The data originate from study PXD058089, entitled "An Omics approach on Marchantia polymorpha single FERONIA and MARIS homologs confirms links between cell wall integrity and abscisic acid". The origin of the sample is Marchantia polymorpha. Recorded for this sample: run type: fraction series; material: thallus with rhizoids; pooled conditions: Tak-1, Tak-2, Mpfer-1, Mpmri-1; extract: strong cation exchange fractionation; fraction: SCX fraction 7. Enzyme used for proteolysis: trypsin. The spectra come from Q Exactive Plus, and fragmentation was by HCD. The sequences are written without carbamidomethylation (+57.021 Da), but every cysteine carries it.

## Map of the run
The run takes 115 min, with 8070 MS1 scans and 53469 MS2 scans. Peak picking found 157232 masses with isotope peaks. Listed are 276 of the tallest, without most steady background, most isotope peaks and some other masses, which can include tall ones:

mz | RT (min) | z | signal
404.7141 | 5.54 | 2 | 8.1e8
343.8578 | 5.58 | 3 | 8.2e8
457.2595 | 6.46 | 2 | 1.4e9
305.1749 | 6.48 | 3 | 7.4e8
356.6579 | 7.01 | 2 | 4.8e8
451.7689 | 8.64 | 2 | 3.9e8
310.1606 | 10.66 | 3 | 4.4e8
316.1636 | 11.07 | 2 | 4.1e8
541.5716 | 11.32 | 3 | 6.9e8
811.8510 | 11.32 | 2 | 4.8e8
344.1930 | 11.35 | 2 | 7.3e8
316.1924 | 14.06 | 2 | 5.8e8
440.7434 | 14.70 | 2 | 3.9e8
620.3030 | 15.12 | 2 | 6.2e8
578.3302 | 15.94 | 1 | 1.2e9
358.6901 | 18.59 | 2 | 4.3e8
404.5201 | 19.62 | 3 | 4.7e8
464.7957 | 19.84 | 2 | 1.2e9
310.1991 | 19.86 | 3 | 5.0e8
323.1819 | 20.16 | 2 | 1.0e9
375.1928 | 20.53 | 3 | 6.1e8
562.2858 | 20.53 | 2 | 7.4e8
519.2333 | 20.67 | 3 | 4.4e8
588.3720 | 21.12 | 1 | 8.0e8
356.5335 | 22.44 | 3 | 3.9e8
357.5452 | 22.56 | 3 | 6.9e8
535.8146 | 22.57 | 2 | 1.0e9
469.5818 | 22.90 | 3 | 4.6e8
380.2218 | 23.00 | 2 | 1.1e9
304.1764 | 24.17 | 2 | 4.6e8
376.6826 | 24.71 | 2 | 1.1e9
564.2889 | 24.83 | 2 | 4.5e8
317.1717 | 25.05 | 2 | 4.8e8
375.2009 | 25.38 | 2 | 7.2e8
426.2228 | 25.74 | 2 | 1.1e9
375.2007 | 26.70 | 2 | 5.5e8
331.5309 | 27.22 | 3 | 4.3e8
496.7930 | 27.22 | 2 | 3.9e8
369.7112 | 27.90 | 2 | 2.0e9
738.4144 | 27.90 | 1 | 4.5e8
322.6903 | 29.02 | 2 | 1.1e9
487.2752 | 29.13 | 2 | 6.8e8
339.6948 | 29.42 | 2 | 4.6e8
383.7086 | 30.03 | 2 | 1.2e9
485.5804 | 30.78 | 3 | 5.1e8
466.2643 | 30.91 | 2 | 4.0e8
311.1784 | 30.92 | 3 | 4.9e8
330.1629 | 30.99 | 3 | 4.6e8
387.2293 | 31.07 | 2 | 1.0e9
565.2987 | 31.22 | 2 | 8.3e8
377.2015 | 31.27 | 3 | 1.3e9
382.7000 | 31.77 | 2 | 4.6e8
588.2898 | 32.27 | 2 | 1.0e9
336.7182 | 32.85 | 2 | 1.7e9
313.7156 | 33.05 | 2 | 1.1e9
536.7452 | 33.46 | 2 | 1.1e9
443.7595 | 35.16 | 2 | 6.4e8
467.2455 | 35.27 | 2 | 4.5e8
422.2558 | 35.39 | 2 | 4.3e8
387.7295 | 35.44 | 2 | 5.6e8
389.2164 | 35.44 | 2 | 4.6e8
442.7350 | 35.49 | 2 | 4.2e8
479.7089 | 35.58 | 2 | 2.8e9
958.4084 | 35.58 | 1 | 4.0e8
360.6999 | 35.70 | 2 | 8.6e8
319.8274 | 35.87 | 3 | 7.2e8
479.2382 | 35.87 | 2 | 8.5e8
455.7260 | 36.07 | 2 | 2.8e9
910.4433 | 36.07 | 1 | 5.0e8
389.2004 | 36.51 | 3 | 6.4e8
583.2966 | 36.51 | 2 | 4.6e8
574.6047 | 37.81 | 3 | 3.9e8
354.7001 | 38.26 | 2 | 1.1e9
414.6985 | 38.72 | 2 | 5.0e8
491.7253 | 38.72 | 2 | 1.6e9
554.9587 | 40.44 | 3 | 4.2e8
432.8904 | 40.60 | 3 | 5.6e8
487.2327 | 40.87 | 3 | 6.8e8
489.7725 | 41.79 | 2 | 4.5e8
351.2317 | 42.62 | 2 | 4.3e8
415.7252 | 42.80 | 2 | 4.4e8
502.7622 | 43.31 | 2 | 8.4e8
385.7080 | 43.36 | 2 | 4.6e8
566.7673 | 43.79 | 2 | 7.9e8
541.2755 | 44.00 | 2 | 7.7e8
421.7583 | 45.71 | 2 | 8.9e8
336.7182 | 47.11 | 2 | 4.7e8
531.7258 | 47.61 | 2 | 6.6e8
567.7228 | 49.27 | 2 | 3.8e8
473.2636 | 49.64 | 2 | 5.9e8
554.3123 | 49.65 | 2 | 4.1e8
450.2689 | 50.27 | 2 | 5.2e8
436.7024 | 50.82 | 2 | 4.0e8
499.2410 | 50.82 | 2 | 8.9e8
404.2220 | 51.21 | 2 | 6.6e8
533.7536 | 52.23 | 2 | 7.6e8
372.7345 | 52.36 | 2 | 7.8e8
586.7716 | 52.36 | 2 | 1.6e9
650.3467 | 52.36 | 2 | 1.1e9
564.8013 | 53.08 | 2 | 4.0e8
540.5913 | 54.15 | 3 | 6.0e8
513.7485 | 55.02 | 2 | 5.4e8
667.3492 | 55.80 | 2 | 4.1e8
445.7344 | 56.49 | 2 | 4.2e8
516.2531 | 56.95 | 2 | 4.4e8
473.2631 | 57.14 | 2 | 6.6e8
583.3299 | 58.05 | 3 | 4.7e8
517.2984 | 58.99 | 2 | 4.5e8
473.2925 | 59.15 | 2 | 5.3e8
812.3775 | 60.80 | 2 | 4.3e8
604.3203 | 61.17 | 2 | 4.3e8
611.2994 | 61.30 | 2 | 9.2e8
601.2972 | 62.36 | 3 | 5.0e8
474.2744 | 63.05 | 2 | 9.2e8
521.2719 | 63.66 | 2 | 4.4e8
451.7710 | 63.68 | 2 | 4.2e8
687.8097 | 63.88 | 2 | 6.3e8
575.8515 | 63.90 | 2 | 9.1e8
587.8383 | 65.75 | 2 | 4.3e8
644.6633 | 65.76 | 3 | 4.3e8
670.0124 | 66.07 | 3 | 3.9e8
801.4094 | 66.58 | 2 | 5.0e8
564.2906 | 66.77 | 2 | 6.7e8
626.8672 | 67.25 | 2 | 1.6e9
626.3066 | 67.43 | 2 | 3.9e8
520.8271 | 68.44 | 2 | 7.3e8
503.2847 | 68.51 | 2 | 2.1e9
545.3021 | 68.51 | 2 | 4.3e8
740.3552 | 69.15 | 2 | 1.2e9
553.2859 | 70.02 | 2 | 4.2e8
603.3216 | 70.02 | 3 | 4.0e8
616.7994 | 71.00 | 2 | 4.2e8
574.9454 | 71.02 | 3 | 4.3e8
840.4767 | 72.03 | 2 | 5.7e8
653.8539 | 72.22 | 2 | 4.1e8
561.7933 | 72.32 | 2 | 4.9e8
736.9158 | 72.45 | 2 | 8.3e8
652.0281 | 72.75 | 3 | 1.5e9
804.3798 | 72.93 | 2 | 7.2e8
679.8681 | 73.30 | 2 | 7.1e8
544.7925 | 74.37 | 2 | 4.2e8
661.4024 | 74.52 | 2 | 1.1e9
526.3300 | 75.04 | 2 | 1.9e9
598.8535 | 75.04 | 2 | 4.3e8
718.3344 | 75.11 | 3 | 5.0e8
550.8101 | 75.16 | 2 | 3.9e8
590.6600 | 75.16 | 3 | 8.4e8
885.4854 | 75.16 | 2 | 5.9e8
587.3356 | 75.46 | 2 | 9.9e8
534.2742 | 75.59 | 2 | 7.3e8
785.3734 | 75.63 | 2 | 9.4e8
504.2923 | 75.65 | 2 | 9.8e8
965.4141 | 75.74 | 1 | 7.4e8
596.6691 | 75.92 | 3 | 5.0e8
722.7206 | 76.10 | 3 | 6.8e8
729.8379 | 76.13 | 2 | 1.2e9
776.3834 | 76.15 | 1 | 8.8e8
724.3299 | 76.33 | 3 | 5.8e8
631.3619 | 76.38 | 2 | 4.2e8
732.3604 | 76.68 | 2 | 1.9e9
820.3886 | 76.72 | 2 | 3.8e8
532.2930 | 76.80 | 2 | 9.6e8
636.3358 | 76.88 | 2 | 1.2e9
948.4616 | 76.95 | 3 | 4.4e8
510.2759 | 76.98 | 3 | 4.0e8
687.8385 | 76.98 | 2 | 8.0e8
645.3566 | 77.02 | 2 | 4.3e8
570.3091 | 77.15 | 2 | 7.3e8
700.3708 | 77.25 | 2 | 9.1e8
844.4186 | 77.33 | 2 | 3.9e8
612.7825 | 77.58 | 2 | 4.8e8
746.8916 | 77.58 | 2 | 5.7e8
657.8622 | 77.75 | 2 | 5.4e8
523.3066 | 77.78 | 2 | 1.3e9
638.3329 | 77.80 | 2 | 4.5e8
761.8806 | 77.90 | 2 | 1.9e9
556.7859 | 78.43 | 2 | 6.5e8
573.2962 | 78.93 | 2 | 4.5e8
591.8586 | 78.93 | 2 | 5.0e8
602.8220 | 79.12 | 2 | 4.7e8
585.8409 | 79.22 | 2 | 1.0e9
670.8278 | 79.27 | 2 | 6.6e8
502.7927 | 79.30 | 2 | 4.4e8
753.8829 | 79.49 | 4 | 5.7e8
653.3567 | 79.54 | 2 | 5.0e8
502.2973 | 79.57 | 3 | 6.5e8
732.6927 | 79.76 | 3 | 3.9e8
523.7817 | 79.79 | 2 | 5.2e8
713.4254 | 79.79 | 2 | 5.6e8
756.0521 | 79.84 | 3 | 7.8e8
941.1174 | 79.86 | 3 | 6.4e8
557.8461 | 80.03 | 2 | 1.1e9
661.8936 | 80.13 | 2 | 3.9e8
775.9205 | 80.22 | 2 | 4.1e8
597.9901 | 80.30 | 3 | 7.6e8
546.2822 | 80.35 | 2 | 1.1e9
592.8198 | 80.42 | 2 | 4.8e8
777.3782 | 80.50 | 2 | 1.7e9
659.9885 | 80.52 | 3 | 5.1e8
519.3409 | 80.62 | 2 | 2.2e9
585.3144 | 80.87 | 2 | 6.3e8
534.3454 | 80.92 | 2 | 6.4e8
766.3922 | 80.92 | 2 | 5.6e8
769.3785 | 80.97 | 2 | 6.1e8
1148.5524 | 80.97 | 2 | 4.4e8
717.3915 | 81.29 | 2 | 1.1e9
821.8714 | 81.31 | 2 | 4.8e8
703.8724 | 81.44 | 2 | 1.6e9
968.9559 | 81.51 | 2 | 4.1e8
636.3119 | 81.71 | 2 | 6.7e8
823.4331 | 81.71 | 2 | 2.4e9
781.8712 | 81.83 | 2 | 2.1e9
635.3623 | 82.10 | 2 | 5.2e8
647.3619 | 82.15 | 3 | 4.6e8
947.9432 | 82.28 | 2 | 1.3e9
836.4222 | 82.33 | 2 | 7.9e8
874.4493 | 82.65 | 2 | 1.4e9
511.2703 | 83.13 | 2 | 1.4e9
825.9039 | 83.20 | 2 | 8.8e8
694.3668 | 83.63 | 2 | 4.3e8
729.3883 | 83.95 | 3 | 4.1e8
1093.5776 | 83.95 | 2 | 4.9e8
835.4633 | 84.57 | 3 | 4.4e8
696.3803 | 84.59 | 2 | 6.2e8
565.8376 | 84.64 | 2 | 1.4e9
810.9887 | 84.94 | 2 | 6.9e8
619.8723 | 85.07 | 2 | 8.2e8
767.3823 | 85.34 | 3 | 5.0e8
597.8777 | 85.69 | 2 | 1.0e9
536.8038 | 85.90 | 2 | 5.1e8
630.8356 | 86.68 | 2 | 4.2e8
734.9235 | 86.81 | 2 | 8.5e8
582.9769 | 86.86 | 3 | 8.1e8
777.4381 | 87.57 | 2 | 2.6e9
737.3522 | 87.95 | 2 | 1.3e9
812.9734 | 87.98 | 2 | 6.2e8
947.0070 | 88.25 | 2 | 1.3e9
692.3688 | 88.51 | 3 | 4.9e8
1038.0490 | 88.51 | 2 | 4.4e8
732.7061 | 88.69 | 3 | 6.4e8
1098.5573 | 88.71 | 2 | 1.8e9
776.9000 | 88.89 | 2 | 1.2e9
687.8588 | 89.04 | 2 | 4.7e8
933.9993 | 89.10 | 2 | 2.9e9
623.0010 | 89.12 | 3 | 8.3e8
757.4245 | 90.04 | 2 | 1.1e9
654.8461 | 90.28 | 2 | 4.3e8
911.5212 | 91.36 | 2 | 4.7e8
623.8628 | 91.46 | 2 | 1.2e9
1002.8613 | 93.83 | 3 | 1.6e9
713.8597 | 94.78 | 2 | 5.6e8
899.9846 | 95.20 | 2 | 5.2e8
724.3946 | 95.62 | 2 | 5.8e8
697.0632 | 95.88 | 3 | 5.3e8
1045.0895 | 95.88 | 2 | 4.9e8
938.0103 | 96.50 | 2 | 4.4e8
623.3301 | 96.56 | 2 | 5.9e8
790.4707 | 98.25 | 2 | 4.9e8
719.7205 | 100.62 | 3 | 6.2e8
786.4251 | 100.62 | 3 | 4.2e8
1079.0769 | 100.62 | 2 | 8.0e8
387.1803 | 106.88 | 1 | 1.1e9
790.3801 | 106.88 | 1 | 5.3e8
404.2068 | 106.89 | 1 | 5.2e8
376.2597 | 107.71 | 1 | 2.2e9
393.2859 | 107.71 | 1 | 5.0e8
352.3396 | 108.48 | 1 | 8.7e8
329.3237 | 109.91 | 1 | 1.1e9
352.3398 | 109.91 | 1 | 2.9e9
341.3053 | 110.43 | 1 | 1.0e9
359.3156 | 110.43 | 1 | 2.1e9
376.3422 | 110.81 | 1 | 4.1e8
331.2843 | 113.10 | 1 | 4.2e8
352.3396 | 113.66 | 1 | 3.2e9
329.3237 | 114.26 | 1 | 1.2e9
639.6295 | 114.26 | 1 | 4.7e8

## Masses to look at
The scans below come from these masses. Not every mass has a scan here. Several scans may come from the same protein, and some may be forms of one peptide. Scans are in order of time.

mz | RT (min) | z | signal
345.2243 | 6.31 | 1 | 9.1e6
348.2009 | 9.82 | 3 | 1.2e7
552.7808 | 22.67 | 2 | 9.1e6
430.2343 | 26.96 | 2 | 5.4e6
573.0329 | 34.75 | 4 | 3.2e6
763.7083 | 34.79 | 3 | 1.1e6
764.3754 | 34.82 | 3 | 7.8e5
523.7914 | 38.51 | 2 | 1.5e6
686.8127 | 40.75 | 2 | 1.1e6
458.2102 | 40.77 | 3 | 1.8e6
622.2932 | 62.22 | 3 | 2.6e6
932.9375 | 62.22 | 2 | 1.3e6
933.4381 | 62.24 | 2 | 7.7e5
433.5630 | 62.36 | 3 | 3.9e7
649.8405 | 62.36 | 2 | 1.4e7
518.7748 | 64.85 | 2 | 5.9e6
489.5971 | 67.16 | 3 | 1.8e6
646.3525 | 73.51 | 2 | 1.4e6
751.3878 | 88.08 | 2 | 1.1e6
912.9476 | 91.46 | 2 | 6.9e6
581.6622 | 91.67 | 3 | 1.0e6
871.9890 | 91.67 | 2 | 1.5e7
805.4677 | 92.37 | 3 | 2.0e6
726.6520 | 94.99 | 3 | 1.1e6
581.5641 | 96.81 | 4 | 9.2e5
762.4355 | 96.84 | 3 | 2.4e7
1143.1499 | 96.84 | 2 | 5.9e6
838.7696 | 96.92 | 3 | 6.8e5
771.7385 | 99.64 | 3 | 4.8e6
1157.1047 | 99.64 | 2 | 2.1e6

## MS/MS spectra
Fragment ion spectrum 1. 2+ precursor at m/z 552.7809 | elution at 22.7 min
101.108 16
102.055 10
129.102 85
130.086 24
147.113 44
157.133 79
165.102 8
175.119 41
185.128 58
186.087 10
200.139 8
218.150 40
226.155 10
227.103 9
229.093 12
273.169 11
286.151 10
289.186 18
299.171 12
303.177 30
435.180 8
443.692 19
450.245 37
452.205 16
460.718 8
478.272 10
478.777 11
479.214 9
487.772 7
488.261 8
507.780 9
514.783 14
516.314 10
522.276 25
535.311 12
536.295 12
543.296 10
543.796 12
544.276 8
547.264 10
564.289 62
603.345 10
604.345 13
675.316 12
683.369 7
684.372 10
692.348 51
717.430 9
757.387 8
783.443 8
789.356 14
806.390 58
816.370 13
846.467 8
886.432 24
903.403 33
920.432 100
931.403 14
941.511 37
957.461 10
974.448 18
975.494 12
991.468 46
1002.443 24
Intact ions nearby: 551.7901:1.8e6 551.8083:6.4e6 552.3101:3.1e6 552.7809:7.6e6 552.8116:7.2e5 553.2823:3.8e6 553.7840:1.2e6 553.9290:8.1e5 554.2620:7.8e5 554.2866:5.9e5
Interpreted peaks: 175.119 is y1; 303.177 is y2; 450.245 is y3; 564.289 is y4; 692.348 is y5; 806.390 is y6; 920.432 is y7; 460.718 is y7++; 991.468 is y8; 185.128 is b2; 299.171 is b3; 286.151 is y2-NH3; 547.264 is y4-NH3; 675.316 is y5-NH3; 789.356 is y6-NH3; 903.403 is y7-NH3; 452.205 is y7-NH3++; 974.448 is y8-NH3; 157.133 is a2; 186.087 is internal AN; 229.093 is internal NN
Suggested sequence: LANNQNFQR
P(correct): 99%

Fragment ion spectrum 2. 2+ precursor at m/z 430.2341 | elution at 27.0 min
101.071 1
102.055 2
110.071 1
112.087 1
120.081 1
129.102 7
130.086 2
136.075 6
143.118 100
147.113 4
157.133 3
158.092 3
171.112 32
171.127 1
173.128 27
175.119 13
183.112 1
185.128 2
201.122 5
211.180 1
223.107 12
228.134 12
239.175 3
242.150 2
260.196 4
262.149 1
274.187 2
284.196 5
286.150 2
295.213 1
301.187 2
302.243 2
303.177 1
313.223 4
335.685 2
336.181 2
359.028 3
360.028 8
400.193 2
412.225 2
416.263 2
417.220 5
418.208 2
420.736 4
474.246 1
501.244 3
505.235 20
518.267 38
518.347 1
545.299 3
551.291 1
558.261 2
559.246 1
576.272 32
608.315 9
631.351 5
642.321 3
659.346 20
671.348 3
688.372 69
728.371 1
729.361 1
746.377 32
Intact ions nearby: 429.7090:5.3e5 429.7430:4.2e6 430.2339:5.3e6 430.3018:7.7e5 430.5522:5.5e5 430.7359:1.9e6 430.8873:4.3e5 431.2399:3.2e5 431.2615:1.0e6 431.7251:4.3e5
Interpreted peaks: 175.119 is y1; 418.208 is y3; 505.235 is y4; 576.272 is y5; 746.377 is y7; 171.112 is b2; 284.196 is b3; 158.092 is y1-NH3; 286.150 is y2-H2O; 400.193 is y3-H2O; 558.261 is y5-H2O; 559.246 is y5-NH3; 671.348 is y6-H2O; 728.371 is y7-H2O; 143.118 is a2; 157.133 is internal LA-CO; 185.128 is internal LA; 242.150 is internal GLA; 102.055 is immonium E; 112.087 is immonium R-NH3
Suggested sequence: LGLASNER
P(correct): 99%

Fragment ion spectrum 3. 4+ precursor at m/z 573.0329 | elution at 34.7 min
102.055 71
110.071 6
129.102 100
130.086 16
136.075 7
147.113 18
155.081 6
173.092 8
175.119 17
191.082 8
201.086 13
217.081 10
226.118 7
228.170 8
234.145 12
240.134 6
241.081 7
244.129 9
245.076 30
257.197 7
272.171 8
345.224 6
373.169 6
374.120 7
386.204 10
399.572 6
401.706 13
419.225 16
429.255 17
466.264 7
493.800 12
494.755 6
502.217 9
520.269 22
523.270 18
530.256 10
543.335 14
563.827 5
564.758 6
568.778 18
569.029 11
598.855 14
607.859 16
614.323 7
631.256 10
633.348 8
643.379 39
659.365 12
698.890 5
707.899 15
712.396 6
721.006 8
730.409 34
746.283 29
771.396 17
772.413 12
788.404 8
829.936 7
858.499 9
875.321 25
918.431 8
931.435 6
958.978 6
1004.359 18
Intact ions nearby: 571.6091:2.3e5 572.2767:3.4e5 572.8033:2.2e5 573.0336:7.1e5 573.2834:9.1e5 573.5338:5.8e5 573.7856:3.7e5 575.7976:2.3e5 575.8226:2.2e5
Interpreted peaks: 147.113 is y1; 234.145 is y2; 419.225 is y5; 520.269 is y6; 633.348 is y7; 730.409 is y8; 858.499 is y9; 493.800 is y10++; 543.335 is y11++; 607.859 is y12++; 643.379 is y13++; 429.255 is y13+++; 707.899 is y14++; 772.413 is y15++; 829.936 is y16++; 958.978 is y18++; 721.006 is y20+++; 244.129 is b2; 373.169 is b3; 502.217 is b4; 631.256 is b5; 746.283 is b6; 875.321 is b7; 1004.359 is b8; 129.102 is y1-H2O; 130.086 is y1-NH3; 173.092 is y4-NH3++; 712.396 is y8-H2O; 598.855 is y12-H2O++; 698.890 is y14-H2O++; 226.118 is b2-H2O; 568.778 is prec-NH3++++; 201.086 is internal EA; 217.081 is internal DE-CO; 228.170 is internal VK; 245.076 is internal DE; 257.197 is internal KK; 374.120 is internal DEE; 102.055 is immonium E; 569.029 is prec-NH3++++ isotope
Suggested sequence: KDEEEDEEAEVKKPLTGGASK
P(correct): 99%

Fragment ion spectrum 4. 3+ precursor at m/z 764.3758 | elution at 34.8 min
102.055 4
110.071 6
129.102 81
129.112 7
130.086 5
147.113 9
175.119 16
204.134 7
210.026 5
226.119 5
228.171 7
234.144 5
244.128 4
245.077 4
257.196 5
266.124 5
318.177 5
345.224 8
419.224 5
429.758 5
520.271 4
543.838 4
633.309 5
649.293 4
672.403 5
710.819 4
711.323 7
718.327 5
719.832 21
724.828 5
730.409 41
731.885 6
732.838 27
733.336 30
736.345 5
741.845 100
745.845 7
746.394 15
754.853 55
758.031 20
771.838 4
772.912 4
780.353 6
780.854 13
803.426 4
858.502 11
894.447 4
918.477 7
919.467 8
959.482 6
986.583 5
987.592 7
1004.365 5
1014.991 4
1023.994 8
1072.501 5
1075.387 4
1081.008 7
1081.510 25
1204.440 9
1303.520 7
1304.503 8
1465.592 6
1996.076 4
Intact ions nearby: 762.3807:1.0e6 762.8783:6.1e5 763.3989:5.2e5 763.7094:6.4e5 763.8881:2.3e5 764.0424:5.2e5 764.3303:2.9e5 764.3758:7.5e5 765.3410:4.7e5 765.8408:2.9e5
Interpreted peaks: 147.113 is y1; 234.144 is y2; 419.224 is y5; 520.271 is y6; 730.409 is y8; 858.502 is y9; 429.758 is y9++; 986.583 is y10; 894.447 is y17++; 1081.008 is y20++; 244.128 is b2; 1004.365 is b8; 1204.440 is b10; 1303.520 is b11; 780.353 is b13++; 129.102 is y1-H2O; 130.086 is y1-NH3; 1014.991 is y19-NH3++; 1072.501 is y20-NH3++; 226.119 is b2-H2O; 771.838 is b13-NH3++; 758.031 is prec-NH3+++; 102.055 is immonium E; 780.854 is b13++ isotope; 987.592 is y10 isotope; 1081.510 is y20++ isotope
Suggested sequence: KDEEEDEEAEVKKPLTGGASK as its M+2 isotope
P(correct): 99%

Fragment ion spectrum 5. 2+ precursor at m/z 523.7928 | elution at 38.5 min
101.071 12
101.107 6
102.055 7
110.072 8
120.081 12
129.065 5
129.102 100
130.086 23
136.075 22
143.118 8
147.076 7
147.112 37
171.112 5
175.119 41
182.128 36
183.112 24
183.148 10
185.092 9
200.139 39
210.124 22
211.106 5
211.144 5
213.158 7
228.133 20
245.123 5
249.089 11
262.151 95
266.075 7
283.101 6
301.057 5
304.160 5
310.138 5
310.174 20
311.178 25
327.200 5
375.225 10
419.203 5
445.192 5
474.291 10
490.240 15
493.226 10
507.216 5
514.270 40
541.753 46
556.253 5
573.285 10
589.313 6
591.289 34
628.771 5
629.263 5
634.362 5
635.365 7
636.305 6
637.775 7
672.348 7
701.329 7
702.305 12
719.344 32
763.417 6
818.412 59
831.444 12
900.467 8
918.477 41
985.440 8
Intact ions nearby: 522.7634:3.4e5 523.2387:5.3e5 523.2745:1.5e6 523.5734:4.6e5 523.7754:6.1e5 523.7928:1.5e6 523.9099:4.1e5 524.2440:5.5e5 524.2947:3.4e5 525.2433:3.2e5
Interpreted peaks: 147.112 is y1; 375.225 is y3; 474.291 is y4; 589.313 is y5; 831.444 is y7; 918.477 is y8; 573.285 is b5; 672.348 is b6; 900.467 is b8; 129.102 is y1-H2O; 130.086 is y1-NH3; 556.253 is b5-NH3; 101.107 is a1; 102.055 is immonium E
Suggested sequence: KSEIDVLDK
P(correct): 99%
Looks chimeric with: QVVQTWER, charge 2, m/z 523.28; its peaks: 175.119 is y1; 228.133 is b2; 304.160 is y2; 327.200 is b3; 490.240 is y3; 591.289 is y4; 719.344 is y5; 818.412 is y6

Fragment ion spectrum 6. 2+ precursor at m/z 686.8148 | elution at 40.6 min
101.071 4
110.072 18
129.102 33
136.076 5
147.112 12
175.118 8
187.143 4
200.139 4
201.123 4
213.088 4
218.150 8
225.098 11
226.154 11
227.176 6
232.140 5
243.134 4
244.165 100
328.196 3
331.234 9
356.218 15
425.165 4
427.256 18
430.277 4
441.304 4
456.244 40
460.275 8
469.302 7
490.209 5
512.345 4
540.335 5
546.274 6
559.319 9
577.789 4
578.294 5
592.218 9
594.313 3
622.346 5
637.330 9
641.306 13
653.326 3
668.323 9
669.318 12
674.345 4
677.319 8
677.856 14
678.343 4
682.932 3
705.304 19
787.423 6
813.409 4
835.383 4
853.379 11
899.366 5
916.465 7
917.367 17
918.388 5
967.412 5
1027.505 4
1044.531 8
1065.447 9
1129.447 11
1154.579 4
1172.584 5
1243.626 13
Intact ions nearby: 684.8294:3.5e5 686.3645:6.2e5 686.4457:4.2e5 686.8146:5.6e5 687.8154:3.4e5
Interpreted peaks: 147.112 is y1; 244.165 is y2; 456.244 is y4; 668.323 is y6; 225.098 is b2; 592.218 is b5; 705.304 is b6; 129.102 is y1-H2O; 226.154 is y2-H2O; 641.306 is b6-CH4SO; 853.379 is b8-CH4SO; 899.366 is b8-H2O; 213.088 is internal PD; 425.165 is internal PDPD; 110.072 is immonium H; 136.076 is immonium Y
Suggested sequence: HSM[Oxidation]GYIPDPDPK
P(correct): 99%

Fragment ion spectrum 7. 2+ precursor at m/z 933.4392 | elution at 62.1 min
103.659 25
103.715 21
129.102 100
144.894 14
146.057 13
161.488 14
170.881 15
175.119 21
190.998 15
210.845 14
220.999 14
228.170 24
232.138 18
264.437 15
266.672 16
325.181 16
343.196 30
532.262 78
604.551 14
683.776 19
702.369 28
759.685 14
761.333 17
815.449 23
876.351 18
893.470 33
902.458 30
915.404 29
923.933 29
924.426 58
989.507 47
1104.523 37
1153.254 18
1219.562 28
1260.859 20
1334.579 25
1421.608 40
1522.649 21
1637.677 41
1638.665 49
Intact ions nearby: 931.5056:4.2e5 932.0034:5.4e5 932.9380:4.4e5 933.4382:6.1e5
Interpreted peaks: 175.119 is y1; 232.138 is y2; 532.262 is y4; 702.369 is y6; 815.449 is y7; 989.507 is y9; 1104.523 is y10; 1219.562 is y11; 1334.579 is y12; 1421.608 is y13; 1522.649 is y14; 1637.677 is y15; 228.170 is b2; 343.196 is b3; 761.333 is b7; 876.351 is b8; 325.181 is b3-H2O; 923.933 is prec-H2O++; 924.426 is prec-NH3++
Suggested sequence: KVDTSDDDSSLGIWNGR as its M+1 isotope
P(correct): 99%

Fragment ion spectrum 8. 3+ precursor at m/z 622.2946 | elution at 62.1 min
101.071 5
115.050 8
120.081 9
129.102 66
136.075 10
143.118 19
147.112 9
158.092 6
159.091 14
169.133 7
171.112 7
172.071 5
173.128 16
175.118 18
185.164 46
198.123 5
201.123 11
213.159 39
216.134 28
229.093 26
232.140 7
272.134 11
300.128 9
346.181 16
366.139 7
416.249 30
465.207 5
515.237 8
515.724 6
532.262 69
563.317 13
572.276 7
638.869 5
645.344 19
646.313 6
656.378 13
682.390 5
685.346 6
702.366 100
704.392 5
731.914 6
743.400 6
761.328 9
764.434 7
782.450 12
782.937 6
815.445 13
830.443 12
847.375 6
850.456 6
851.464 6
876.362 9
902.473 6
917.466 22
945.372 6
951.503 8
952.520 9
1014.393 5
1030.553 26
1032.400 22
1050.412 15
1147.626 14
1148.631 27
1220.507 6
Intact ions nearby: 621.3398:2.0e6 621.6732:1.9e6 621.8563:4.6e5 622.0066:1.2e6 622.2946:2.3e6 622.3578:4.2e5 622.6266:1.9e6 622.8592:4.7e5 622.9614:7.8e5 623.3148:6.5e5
Interpreted peaks: 175.118 is y1; 232.140 is y2; 346.181 is y3; 532.262 is y4; 645.344 is y5; 702.366 is y6; 815.445 is y7; 902.473 is y8; 646.313 is b6; 761.328 is b7; 876.362 is b8; 1050.412 is b10; 1220.507 is b12; 158.092 is y1-NH3; 515.237 is y4-NH3; 685.346 is y6-NH3; 945.372 is b9-H2O; 1032.400 is b10-H2O; 159.091 is immonium W
Suggested sequence: KVDTSDDDSSLGIWNGR
P(correct): 99%
Looks chimeric with: GGNATVSKPVTSSLFPTAK, charge 3, m/z 621.34; its peaks: 115.050 is b2; 147.112 is y1; 229.093 is b3; 300.128 is b4; 416.249 is y4; 563.317 is y5; 951.503 is y9; 1147.626 is y11

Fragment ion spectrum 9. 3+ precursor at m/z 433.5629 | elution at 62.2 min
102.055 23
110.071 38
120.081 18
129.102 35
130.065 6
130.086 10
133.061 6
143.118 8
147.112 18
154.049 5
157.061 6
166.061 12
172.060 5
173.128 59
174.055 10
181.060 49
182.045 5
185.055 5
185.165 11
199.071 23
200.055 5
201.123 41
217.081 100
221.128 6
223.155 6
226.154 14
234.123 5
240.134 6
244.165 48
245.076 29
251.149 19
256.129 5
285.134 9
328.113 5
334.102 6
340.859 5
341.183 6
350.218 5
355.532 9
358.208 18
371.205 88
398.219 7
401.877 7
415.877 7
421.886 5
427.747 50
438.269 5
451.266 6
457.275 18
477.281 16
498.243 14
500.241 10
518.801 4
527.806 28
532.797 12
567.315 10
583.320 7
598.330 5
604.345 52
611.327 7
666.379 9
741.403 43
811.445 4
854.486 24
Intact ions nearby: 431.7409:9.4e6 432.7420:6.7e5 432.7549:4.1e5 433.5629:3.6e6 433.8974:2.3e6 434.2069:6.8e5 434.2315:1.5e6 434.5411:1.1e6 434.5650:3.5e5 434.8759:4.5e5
Interpreted peaks: 147.112 is y1; 244.165 is y2; 358.208 is y3; 457.275 is y4; 604.345 is y5; 741.403 is y6; 371.205 is y6++; 854.486 is y7; 427.747 is y7++; 477.281 is y8++; 527.806 is y9++; 245.076 is b2; 129.102 is y1-H2O; 130.086 is y1-NH3; 226.154 is y2-H2O; 341.183 is y3-NH3; 518.801 is y9-H2O++; 583.320 is y10-H2O++; 328.113 is b3-H2O; 217.081 is a2; 173.128 is internal TV-CO; 201.123 is internal TV; 223.155 is internal IH-CO; 251.149 is internal IH; 285.134 is internal HF; 350.218 is internal VIH; 398.219 is internal IHF; 451.266 is internal TVIH; 498.243 is internal HFVN; 102.055 is immonium E; 110.071 is immonium H; 120.081 is immonium F
Suggested sequence: DETVIHFVNPK
P(correct): 99%

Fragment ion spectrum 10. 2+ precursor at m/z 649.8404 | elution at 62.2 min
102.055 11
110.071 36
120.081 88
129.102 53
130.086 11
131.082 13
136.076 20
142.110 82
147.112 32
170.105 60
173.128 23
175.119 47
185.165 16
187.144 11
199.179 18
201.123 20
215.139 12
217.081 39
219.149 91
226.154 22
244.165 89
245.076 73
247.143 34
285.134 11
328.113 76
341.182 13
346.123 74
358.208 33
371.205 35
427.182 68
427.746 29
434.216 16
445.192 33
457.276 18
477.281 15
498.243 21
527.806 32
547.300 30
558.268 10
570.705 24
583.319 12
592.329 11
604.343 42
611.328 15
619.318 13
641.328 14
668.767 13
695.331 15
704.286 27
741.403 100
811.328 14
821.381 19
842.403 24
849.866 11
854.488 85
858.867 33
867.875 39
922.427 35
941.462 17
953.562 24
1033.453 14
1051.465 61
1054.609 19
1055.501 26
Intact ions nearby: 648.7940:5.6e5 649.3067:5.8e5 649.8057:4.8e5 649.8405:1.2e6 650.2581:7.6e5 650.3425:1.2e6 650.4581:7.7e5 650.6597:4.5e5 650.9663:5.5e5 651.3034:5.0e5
Same neutral mass as scan 9, in a different charge state and at about the same time. Shared peaks include scan 9's y4, y5, y6, y6++, y7, y7++, y8++ and y9++.
Interpreted peaks: 147.112 is y1; 244.165 is y2; 358.208 is y3; 457.276 is y4; 604.343 is y5; 741.403 is y6; 371.205 is y6++; 854.488 is y7; 427.746 is y7++; 953.562 is y8; 477.281 is y8++; 1054.609 is y9; 527.806 is y9++; 592.329 is y10++; 245.076 is b2; 346.123 is b3; 445.192 is b4; 695.331 is b6; 842.403 is b7; 941.462 is b8; 129.102 is y1-H2O; 130.086 is y1-NH3; 226.154 is y2-H2O; 341.182 is y3-NH3; 583.319 is y10-H2O++; 328.113 is b3-H2O; 427.182 is b4-H2O; 217.081 is a2; 641.328 is prec-NH3++; 173.128 is internal TV-CO; 201.123 is internal TV; 219.149 is internal FV-CO; 247.143 is internal FV; 285.134 is internal HF; 498.243 is internal HFVN; 102.055 is immonium E; 110.071 is immonium H; 120.081 is immonium F
Suggested sequence: DETVIHFVNPK
P(correct): 99%

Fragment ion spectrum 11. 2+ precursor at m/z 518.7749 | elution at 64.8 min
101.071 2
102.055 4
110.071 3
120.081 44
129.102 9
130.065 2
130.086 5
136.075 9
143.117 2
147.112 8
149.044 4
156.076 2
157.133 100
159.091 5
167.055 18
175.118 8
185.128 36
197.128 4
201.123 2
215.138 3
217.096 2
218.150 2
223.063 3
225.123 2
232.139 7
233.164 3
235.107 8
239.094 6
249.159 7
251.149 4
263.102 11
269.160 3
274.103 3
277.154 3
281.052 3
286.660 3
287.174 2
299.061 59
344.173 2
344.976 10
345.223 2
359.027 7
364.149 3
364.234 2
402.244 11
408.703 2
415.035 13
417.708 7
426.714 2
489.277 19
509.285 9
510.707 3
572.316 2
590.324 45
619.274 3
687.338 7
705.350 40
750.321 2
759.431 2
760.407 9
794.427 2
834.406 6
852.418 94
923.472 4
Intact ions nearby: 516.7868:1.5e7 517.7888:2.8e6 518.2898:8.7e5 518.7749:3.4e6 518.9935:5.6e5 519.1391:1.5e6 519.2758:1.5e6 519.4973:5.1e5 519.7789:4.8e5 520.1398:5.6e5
Interpreted peaks: 175.118 is y1; 232.139 is y2; 345.223 is y3; 402.244 is y4; 489.277 is y5; 590.324 is y6; 705.350 is y7; 852.418 is y8; 426.714 is y8++; 185.128 is b2; 572.316 is y6-H2O; 286.660 is y6-H2O++; 687.338 is y7-H2O; 344.173 is y7-H2O++; 834.406 is y8-H2O; 417.708 is y8-H2O++; 157.133 is a2; 235.107 is internal FD-CO; 263.102 is internal FD; 364.149 is internal FDT; 120.081 is immonium F
Suggested sequence: AIFDTSGIGR
P(correct): 99%

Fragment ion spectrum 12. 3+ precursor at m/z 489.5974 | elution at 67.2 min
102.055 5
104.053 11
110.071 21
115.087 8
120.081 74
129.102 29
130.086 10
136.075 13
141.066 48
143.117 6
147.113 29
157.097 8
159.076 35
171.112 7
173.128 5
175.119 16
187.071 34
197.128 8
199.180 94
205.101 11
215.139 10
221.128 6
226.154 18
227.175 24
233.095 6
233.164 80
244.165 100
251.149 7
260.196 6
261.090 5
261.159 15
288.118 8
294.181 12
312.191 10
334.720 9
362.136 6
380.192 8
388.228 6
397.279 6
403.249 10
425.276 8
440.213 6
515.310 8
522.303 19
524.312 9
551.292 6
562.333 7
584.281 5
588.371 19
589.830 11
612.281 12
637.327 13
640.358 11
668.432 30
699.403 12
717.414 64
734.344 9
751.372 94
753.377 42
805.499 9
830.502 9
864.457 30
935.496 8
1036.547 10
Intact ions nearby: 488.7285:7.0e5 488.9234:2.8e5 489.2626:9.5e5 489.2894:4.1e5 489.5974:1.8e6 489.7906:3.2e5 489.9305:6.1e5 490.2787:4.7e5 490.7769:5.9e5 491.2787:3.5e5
Interpreted peaks: 147.113 is y1; 244.165 is y2; 668.432 is y6; 334.720 is y6++; 805.499 is y7; 403.249 is y7++; 524.312 is y9++; 589.830 is y10++; 640.358 is y11++; 187.071 is b2; 288.118 is b3; 129.102 is y1-H2O; 130.086 is y1-NH3; 226.154 is y2-H2O; 515.310 is y9-H2O++; 159.076 is a2; 294.181 is internal PTL-H2O; 312.191 is internal PTL; 362.136 is internal TME; 380.192 is internal ELH; 425.276 is internal PTLI; 102.055 is immonium E; 104.053 is immonium M; 110.071 is immonium H
Suggested sequence: ADTMELHPTLIPK as its M+1 isotope
P(correct): 99%

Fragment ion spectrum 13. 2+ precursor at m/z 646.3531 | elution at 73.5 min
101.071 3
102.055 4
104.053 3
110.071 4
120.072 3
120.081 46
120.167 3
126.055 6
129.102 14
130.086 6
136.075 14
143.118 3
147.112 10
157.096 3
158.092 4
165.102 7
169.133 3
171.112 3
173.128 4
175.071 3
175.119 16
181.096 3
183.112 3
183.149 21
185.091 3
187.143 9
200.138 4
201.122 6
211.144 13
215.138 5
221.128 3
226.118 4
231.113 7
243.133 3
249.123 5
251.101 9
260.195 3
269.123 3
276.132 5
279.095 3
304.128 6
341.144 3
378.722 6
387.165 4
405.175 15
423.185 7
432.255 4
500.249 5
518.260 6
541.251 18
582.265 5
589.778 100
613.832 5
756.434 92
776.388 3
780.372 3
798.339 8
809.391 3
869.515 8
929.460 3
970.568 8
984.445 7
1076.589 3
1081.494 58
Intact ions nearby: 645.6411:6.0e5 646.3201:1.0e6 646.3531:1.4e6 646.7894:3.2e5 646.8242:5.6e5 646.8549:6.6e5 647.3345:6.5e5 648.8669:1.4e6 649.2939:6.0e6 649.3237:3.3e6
Interpreted peaks: 175.119 is y1; 756.434 is y7; 378.722 is y7++; 869.515 is y8; 970.568 is y9; 175.071 is b2; 423.185 is b4; 158.092 is y1-NH3; 304.128 is b3-H2O; 405.175 is b4-H2O; 518.260 is b5-H2O; 120.081 is immonium F
Suggested sequence: SSFTLPATNVVR
P(correct): 90%
Looks chimeric with: IPPSVTDEMFR, charge 2, m/z 646.32; its peaks: 211.144 is b2; 582.265 is y4; 798.339 is y6; 984.445 is y8; 1081.494 is y9

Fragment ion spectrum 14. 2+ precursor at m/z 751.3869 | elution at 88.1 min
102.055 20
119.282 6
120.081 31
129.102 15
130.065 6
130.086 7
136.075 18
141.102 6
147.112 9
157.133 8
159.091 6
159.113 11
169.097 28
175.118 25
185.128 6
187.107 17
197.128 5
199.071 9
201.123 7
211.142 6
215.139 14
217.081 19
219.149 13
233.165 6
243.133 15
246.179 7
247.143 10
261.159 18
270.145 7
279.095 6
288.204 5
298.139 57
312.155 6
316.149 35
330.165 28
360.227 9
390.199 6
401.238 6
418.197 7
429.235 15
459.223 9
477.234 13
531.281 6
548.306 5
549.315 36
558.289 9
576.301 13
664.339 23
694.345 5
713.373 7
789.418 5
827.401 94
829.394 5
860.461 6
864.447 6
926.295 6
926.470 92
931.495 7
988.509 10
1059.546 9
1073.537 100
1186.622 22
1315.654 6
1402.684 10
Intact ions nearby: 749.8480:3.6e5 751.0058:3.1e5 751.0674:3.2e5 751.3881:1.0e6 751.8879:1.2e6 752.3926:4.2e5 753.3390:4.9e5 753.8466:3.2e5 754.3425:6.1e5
Interpreted peaks: 175.118 is y1; 288.204 is y2; 549.315 is y4; 664.339 is y5; 827.401 is y6; 926.470 is y7; 1073.537 is y8; 1186.622 is y9; 1315.654 is y10; 1402.684 is y11; 187.107 is b2; 316.149 is b3; 429.235 is b4; 576.301 is b5; 169.097 is b2-H2O; 298.139 is b3-H2O; 558.289 is b5-H2O; 159.113 is a2; 401.238 is a4; 548.306 is a5; 199.071 is internal SE-H2O; 215.139 is internal EL-CO; 217.081 is internal SE; 219.149 is internal FV-CO; 233.165 is internal LF-CO; 243.133 is internal EL; 247.143 is internal FV; 261.159 is internal LF; 279.095 is internal YD; 312.155 is internal SEL-H2O; 330.165 is internal SEL; 360.227 is internal LFV; 390.199 is internal ELF; 477.234 is internal SELF; 102.055 is immonium E; 120.081 is immonium F; 136.075 is immonium Y
Suggested sequence: VSELFVYDNFIR
P(correct): 99%

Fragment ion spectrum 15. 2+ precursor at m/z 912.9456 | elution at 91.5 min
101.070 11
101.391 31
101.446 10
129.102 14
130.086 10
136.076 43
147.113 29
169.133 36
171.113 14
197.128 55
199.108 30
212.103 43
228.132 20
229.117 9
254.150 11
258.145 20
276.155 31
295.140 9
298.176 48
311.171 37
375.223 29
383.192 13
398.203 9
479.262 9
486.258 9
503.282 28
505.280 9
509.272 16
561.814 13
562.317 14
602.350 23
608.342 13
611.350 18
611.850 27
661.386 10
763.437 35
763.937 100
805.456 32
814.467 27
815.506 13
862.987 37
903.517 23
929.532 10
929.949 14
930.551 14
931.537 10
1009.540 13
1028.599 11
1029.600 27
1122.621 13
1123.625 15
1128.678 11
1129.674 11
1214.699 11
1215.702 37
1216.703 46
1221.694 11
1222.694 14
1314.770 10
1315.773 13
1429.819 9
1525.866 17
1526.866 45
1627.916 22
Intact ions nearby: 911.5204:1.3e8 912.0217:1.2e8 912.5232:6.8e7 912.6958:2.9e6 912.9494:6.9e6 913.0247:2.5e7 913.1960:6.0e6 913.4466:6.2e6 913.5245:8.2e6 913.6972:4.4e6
Interpreted peaks: no assignments
Suggested sequence: not identified
A peptide near this m/z would explain some peaks: VPTPNVSVVDLVVQVEK, charge 2, m/z 911.52; its peaks: 147.113 is y1; 197.128 is b2; 276.155 is y2; 298.176 is b3; 375.223 is y3; 503.282 is y4; 509.272 is b5; 602.350 is y5; 608.342 is b6; 929.532 is y8; 1028.599 is y9; 1214.699 is y11

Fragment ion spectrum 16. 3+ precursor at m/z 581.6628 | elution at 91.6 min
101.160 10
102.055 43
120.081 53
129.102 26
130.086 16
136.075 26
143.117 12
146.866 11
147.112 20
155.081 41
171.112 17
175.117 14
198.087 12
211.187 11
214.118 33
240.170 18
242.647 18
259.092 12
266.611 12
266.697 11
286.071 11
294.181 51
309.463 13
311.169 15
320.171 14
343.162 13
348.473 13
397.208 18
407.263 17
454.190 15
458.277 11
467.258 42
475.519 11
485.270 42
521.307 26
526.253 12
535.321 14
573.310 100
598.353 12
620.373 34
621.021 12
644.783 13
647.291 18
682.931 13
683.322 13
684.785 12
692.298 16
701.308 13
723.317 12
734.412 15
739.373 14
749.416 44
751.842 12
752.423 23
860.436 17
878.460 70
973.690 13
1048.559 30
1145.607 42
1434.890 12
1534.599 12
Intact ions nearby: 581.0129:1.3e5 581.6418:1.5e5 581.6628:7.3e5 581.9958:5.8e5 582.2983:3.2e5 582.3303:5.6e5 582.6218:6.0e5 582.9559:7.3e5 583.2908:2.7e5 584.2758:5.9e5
Interpreted peaks: 147.112 is y1; 294.181 is y2; 407.263 is y3; 521.307 is y4; 620.373 is y5; 749.416 is y6; 878.460 is y7; 1048.559 is y9; 1145.607 is y10; 573.310 is y10++; 171.112 is b2; 485.270 is b5; 598.353 is b6; 752.423 is b8; 129.102 is y1-H2O; 130.086 is y1-NH3; 467.258 is b5-H2O; 734.412 is b8-H2O; 143.117 is a2; 155.081 is internal PG; 214.118 is internal VN; 259.092 is internal EE; 343.162 is internal EVN; 397.208 is internal PGIE; 102.055 is immonium E; 120.081 is immonium F
Suggested sequence: LGVNTIPGIEEVNIFK
P(correct): 99%

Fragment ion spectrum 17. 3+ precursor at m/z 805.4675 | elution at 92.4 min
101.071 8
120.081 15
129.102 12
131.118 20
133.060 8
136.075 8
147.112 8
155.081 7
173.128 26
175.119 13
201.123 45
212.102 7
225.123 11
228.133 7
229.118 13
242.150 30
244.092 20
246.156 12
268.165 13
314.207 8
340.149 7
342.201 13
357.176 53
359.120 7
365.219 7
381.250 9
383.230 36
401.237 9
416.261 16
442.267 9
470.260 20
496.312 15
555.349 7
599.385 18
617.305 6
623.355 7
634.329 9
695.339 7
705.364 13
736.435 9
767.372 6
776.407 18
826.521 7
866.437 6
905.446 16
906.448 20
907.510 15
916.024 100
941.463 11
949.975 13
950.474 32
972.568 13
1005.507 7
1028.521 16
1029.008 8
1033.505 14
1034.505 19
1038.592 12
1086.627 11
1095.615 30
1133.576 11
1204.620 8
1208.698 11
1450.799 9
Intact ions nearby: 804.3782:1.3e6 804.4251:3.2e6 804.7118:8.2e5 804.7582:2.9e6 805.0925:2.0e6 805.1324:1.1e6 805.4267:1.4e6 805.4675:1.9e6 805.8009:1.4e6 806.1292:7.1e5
Interpreted peaks: 147.112 is y1; 599.385 is y5; 826.521 is y7; 1038.592 is y9; 1095.615 is y10; 1208.698 is y11; 1450.799 is y13; 916.024 is y17++; 972.568 is y18++; 1086.627 is y20++; 242.150 is b2; 357.176 is b3; 470.260 is b4; 129.102 is y1-H2O; 907.510 is y17-NH3++; 225.123 is b2-NH3; 340.149 is b3-NH3; 442.267 is a4; 268.165 is internal LPG; 342.201 is internal DLL; 381.250 is internal LLPG; 623.355 is internal PGIINQ; 101.071 is immonium Q
Suggested sequence: LQDLLPGIINQLGPDNLPNLKK as its M+1 isotope
P(correct): 99%

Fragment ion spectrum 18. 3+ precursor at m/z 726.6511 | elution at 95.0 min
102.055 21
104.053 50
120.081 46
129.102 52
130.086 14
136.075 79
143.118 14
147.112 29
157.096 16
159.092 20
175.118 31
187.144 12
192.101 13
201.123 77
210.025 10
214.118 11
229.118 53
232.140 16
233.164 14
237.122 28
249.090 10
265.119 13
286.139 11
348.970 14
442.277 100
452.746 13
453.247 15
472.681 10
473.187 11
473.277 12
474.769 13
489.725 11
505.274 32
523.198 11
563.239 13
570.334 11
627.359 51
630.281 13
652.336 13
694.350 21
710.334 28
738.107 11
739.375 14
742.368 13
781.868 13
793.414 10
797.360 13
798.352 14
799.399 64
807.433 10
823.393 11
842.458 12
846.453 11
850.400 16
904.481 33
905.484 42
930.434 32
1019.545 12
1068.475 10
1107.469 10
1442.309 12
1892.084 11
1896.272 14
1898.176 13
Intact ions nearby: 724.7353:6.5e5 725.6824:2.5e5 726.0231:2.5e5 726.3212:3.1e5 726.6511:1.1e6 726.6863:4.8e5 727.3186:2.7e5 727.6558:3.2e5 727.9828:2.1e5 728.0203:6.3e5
Interpreted peaks: no assignments
Suggested sequence: no peptide assigned

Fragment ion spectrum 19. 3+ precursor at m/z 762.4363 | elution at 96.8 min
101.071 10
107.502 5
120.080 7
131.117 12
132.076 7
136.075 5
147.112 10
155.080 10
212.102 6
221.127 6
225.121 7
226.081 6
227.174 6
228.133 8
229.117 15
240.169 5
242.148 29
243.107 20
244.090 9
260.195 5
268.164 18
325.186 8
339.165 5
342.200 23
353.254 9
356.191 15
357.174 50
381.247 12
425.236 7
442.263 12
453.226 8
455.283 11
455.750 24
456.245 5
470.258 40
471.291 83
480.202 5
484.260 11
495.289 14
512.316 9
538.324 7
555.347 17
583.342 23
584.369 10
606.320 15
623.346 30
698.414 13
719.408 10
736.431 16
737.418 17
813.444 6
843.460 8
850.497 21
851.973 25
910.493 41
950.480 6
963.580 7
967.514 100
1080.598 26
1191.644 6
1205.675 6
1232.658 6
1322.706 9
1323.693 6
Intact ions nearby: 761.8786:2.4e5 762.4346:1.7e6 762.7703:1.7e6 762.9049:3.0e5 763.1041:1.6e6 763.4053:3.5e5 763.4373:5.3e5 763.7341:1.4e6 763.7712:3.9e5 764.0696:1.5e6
Interpreted peaks: 147.112 is y1; 260.195 is y2; 471.291 is y4; 584.369 is y5; 698.414 is y6; 813.444 is y7; 910.493 is y8; 455.750 is y8++; 967.514 is y9; 484.260 is y9++; 1080.598 is y10; 1322.706 is y12; 851.973 is y16++; 242.148 is b2; 357.174 is b3; 470.258 is b4; 583.342 is b5; 737.418 is b7; 850.497 is b8; 963.580 is b9; 1205.675 is b11; 950.480 is y9-NH3; 843.460 is y16-NH3++; 225.121 is b2-NH3; 339.165 is b3-H2O; 453.226 is b4-NH3; 719.408 is b7-H2O; 442.263 is a4; 555.347 is a5; 155.080 is internal PG; 212.102 is internal PN; 227.174 is internal LL; 228.133 is internal IN; 229.117 is internal DL; 243.107 is internal NQ; 244.090 is internal QD; 268.164 is internal LPG; 325.186 is internal NLP; 342.200 is internal DLL; 356.191 is internal INQ; 381.247 is internal LLPG; 495.289 is internal PGIIN; 623.346 is internal PGIINQ; 101.071 is immonium Q
Suggested sequence: LQDLLPGIINQLGPDNLPNLK
P(correct): 99%

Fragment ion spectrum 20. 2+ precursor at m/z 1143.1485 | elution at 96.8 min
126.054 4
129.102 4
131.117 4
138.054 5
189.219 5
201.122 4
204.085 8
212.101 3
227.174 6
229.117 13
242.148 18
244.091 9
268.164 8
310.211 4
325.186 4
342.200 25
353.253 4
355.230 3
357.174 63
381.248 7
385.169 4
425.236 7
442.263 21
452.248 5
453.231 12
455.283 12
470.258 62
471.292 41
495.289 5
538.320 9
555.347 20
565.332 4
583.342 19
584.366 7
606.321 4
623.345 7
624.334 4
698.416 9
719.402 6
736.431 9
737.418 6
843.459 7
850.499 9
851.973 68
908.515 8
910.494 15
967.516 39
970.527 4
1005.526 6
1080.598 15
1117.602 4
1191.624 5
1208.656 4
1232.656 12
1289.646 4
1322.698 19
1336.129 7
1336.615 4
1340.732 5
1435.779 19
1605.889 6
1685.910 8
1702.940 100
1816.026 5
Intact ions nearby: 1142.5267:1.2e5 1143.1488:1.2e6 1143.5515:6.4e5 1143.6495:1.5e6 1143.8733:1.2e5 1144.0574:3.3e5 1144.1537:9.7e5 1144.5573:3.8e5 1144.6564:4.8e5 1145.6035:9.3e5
The same neutral mass as scan 19, in a different charge state and at about the same time. Recurring here: scan 19's b8, y4, y6, y8, y9, y10, y12 and y16++.
Interpreted peaks: 471.292 is y4; 698.416 is y6; 910.494 is y8; 967.516 is y9; 1080.598 is y10; 1208.656 is y11; 1322.698 is y12; 1435.779 is y13; 1605.889 is y15; 1702.940 is y16; 851.973 is y16++; 1816.026 is y17; 908.515 is y17++; 242.148 is b2; 357.174 is b3; 470.258 is b4; 583.342 is b5; 737.418 is b7; 850.499 is b8; 129.102 is y1-H2O; 1191.624 is y11-NH3; 1685.910 is y16-NH3; 843.459 is y16-NH3++; 452.248 is b4-H2O; 453.231 is b4-NH3; 565.332 is b5-H2O; 719.402 is b7-H2O; 442.263 is a4; 555.347 is a5; 201.122 is internal DL-CO; 212.101 is internal PN; 227.174 is internal LL; 229.117 is internal DL; 244.091 is internal QD; 268.164 is internal LPG; 325.186 is internal NLP; 342.200 is internal DLL; 381.248 is internal LLPG; 495.289 is internal PGIIN; 623.345 is internal PGIINQ
Suggested sequence: LQDLLPGIINQLGPDNLPNLK
P(correct): 99%

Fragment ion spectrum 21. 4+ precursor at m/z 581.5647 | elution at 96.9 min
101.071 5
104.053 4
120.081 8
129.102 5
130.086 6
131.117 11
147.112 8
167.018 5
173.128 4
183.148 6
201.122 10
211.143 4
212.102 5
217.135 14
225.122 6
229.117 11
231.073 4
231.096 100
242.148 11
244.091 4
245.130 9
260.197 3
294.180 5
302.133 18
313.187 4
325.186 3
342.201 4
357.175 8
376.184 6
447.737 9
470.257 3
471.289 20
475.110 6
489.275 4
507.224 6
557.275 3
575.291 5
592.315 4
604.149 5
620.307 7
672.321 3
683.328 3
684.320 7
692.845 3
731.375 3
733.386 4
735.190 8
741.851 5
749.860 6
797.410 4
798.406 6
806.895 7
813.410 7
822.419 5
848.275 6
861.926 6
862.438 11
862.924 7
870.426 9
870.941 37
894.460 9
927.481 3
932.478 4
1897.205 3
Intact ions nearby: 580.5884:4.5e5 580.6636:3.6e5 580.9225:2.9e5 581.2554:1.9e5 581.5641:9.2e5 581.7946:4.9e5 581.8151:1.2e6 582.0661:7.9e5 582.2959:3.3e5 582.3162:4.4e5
Interpreted peaks: 147.112 is y1; 260.197 is y2; 471.289 is y4; 822.419 is y15++; 870.941 is y16++; 927.481 is y17++; 242.148 is b2; 357.175 is b3; 470.257 is b4; 129.102 is y1-H2O; 130.086 is y1-NH3; 813.410 is y15-H2O++; 862.438 is y16-NH3++; 225.122 is b2-NH3; 325.186 is internal NLP; 342.201 is internal DLL; 101.071 is immonium Q
Suggested sequence: LQDLLPGIINQLGPDNLPNLK with a calcium ion in place of two protons (+37.947 Da); the site is not settled
P(correct): 40%
Could also be: none of these (confidence 60%)

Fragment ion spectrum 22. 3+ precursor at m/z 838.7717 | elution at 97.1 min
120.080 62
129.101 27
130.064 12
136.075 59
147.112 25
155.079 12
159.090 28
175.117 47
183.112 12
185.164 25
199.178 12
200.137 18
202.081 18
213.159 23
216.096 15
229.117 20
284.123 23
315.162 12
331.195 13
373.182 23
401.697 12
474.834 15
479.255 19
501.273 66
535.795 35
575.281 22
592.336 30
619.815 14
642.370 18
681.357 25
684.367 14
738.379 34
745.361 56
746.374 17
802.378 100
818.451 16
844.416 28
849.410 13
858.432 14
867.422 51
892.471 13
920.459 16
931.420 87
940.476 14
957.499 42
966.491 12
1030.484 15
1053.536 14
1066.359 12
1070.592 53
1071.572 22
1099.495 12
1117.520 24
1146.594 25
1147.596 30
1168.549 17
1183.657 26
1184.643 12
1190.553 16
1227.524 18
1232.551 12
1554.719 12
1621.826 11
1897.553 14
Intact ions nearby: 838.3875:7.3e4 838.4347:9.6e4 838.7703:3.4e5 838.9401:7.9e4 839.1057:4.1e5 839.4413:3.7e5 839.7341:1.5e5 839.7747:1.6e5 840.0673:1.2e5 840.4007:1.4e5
Interpreted peaks: 175.117 is y1; 501.273 is y4; 373.182 is y6++; 802.378 is y7; 401.697 is y7++; 931.420 is y8; 1030.484 is y9; 1117.520 is y10; 1232.551 is y11; 213.159 is b2; 745.361 is b7; 844.416 is b8; 957.499 is b9; 1070.592 is b10; 1183.657 is b11; 681.357 is y6-CH4SO; 738.379 is y7-CH4SO; 867.422 is y8-CH4SO; 966.491 is y9-CH4SO; 1099.495 is y10-H2O; 1168.549 is y11-CH4SO; 940.476 is b9-NH3; 1053.536 is b10-NH3; 185.164 is a2; 155.079 is internal GP; 229.117 is internal VE; 284.123 is internal EGP
Suggested sequence: VLNM[Oxidation]VDGVLLLVDSVEGPM[Oxidation]PQTR
P(correct): 99%

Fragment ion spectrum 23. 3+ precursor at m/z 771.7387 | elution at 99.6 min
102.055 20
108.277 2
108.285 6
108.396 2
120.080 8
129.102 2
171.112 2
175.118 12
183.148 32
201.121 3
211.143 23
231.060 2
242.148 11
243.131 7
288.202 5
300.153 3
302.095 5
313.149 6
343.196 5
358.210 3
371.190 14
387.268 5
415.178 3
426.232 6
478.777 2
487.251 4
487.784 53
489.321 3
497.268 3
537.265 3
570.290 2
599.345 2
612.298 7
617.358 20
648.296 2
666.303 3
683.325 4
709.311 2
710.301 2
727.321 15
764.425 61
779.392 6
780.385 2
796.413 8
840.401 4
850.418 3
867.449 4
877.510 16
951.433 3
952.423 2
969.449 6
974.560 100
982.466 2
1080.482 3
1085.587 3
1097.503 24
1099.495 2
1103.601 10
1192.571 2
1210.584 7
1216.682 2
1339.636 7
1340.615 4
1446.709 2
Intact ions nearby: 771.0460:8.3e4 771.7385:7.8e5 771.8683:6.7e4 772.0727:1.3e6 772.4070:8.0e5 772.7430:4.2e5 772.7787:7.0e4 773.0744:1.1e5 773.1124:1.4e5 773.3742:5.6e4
Interpreted peaks: 175.118 is y1; 288.202 is y2; 387.268 is y3; 617.358 is y5; 764.425 is y6; 877.510 is y7; 974.560 is y8; 487.784 is y8++; 1103.601 is y9; 1216.682 is y10; 242.148 is b3; 371.190 is b4; 683.325 is b7; 796.413 is b8; 867.449 is b9; 982.466 is b10; 1097.503 is b11; 1210.584 is b12; 1339.636 is b13; 599.345 is y5-H2O; 478.777 is y8-H2O++; 1085.587 is y9-H2O; 666.303 is b7-NH3; 779.392 is b8-NH3; 850.418 is b9-NH3; 1080.482 is b11-NH3; 1192.571 is b12-H2O; 343.196 is a4; 171.112 is internal GL; 183.148 is internal PL-CO; 201.121 is internal TV; 211.143 is internal PL; 231.060 is internal DD; 243.131 is internal LE; 300.153 is internal GLE; 302.095 is internal ADD; 313.149 is internal PTN; 358.210 is internal PLF; 415.178 is internal LADD; 426.232 is internal PTNL; 487.251 is internal EPLF; 497.268 is internal PTNLA; 612.298 is internal PTNLAD; 102.055 is immonium E; 120.080 is immonium F
Suggested sequence: AGLEPTNLADDLEPLFETVIR
P(correct): 99%

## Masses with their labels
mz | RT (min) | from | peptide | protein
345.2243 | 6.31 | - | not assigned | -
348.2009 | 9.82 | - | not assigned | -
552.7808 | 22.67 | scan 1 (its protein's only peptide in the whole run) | LANNQNFQR | Uncharacterized protein (A0A176WKY9) (rests on one peptide)
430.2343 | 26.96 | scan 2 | LGLASNER | Prenylcysteine lyase domain-containing protein (A0A176WMJ2)
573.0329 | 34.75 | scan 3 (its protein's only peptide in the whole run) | KDEEEDEEAEVKKPLTGGASK | Uncharacterized protein (A0A176VZJ0) (rests on one peptide)
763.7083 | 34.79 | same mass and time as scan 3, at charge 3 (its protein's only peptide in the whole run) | KDEEEDEEAEVKKPLTGGASK | Uncharacterized protein (A0A176VZJ0) (rests on one peptide)
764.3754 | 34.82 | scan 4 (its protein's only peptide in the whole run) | KDEEEDEEAEVKKPLTGGASK as its M+2 isotope | Uncharacterized protein (A0A176VZJ0) (rests on one peptide)
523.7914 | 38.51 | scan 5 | KSEIDVLDK | Uncharacterized protein (A0A176VQ48)
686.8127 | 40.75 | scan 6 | HSM[Oxidation]GYIPDPDPK | rhamnogalacturonan endolyase (A0A176VNS9)
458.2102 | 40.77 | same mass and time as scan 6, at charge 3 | HSM[Oxidation]GYIPDPDPK | rhamnogalacturonan endolyase (A0A176VNS9)
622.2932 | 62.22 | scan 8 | KVDTSDDDSSLGIWNGR | Prenylcysteine lyase domain-containing protein (A0A176WMJ2)
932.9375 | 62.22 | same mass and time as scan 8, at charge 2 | KVDTSDDDSSLGIWNGR | Prenylcysteine lyase domain-containing protein (A0A176WMJ2)
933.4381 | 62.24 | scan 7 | KVDTSDDDSSLGIWNGR as its M+1 isotope | Prenylcysteine lyase domain-containing protein (A0A176WMJ2)
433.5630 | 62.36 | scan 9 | DETVIHFVNPK | Nascent polypeptide-associated complex subunit beta (A0AAF6AMH8)
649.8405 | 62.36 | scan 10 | DETVIHFVNPK | Nascent polypeptide-associated complex subunit beta (A0AAF6AMH8)
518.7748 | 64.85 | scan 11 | AIFDTSGIGR | rhamnogalacturonan endolyase (A0A176VNS9)
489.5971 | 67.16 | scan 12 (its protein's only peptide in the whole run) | ADTMELHPTLIPK as its M+1 isotope | Dicer-like protein 4 (A0AAF6BYI6) (rests on one peptide)
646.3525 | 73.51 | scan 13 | SSFTLPATNVVR | Uncharacterized protein (A0A176VQ48)
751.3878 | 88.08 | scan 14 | VSELFVYDNFIR | Tr-type G domain-containing protein (A0A176VMC3)
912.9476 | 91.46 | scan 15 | not assigned | -
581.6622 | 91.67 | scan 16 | LGVNTIPGIEEVNIFK | Nascent polypeptide-associated complex subunit beta (A0AAF6AMH8)
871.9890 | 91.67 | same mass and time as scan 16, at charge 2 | LGVNTIPGIEEVNIFK | Nascent polypeptide-associated complex subunit beta (A0AAF6AMH8)
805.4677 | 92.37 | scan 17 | LQDLLPGIINQLGPDNLPNLKK as its M+1 isotope | Nascent polypeptide-associated complex subunit beta (A0AAF6AMH8)
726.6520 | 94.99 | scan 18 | not assigned | -
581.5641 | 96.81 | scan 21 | LQDLLPGIINQLGPDNLPNLK with a calcium ion in place of two protons (+37.947 Da) (unlocalised) (only a guess) | Nascent polypeptide-associated complex subunit beta (A0AAF6AMH8), if the peptide is right
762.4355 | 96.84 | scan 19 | LQDLLPGIINQLGPDNLPNLK | Nascent polypeptide-associated complex subunit beta (A0AAF6AMH8)
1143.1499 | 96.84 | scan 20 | LQDLLPGIINQLGPDNLPNLK | Nascent polypeptide-associated complex subunit beta (A0AAF6AMH8)
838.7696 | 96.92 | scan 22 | VLNM[Oxidation]VDGVLLLVDSVEGPM[Oxidation]PQTR | Tr-type G domain-containing protein (A0A176VMC3)
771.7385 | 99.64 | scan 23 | AGLEPTNLADDLEPLFETVIR | Tr-type G domain-containing protein (A0A176VMC3)
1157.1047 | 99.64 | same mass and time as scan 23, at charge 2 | AGLEPTNLADDLEPLFETVIR | Tr-type G domain-containing protein (A0A176VMC3)

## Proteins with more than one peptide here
- Scans 2, 7 and 8: 2 peptides of Prenylcysteine lyase domain-containing protein (AXG93_1054s1460, A0A176WMJ2). These scans cover residues 96-112 and 280-287 of its 473 residues.
- Scans 5 and 13: 2 peptides of Uncharacterized protein (AXG93_1231s1270, A0A176VQ48). These scans cover residues 405-413 and 703-714 of its 1348 residues.
- Scans 6 and 11: 2 peptides of rhamnogalacturonan endolyase (AXG93_731s1120, A0A176VNS9). These scans cover residues 500-511 and 614-623 of its 681 residues.
- Scans 9, 10, 16, 17, 19 and 20: 4 peptides of Nascent polypeptide-associated complex subunit beta (Mp_1g07270, A0AAF6AMH8). These scans cover residues 46-72 and 93-114 of its 153 residues. Scan 21 may belong here too.
- Scans 14, 22 and 23: 3 peptides of Tr-type G domain-containing protein (AXG93_3661s1100, A0A176VMC3). These scans cover residues 180-202, 264-284 and 343-354 of its 737 residues.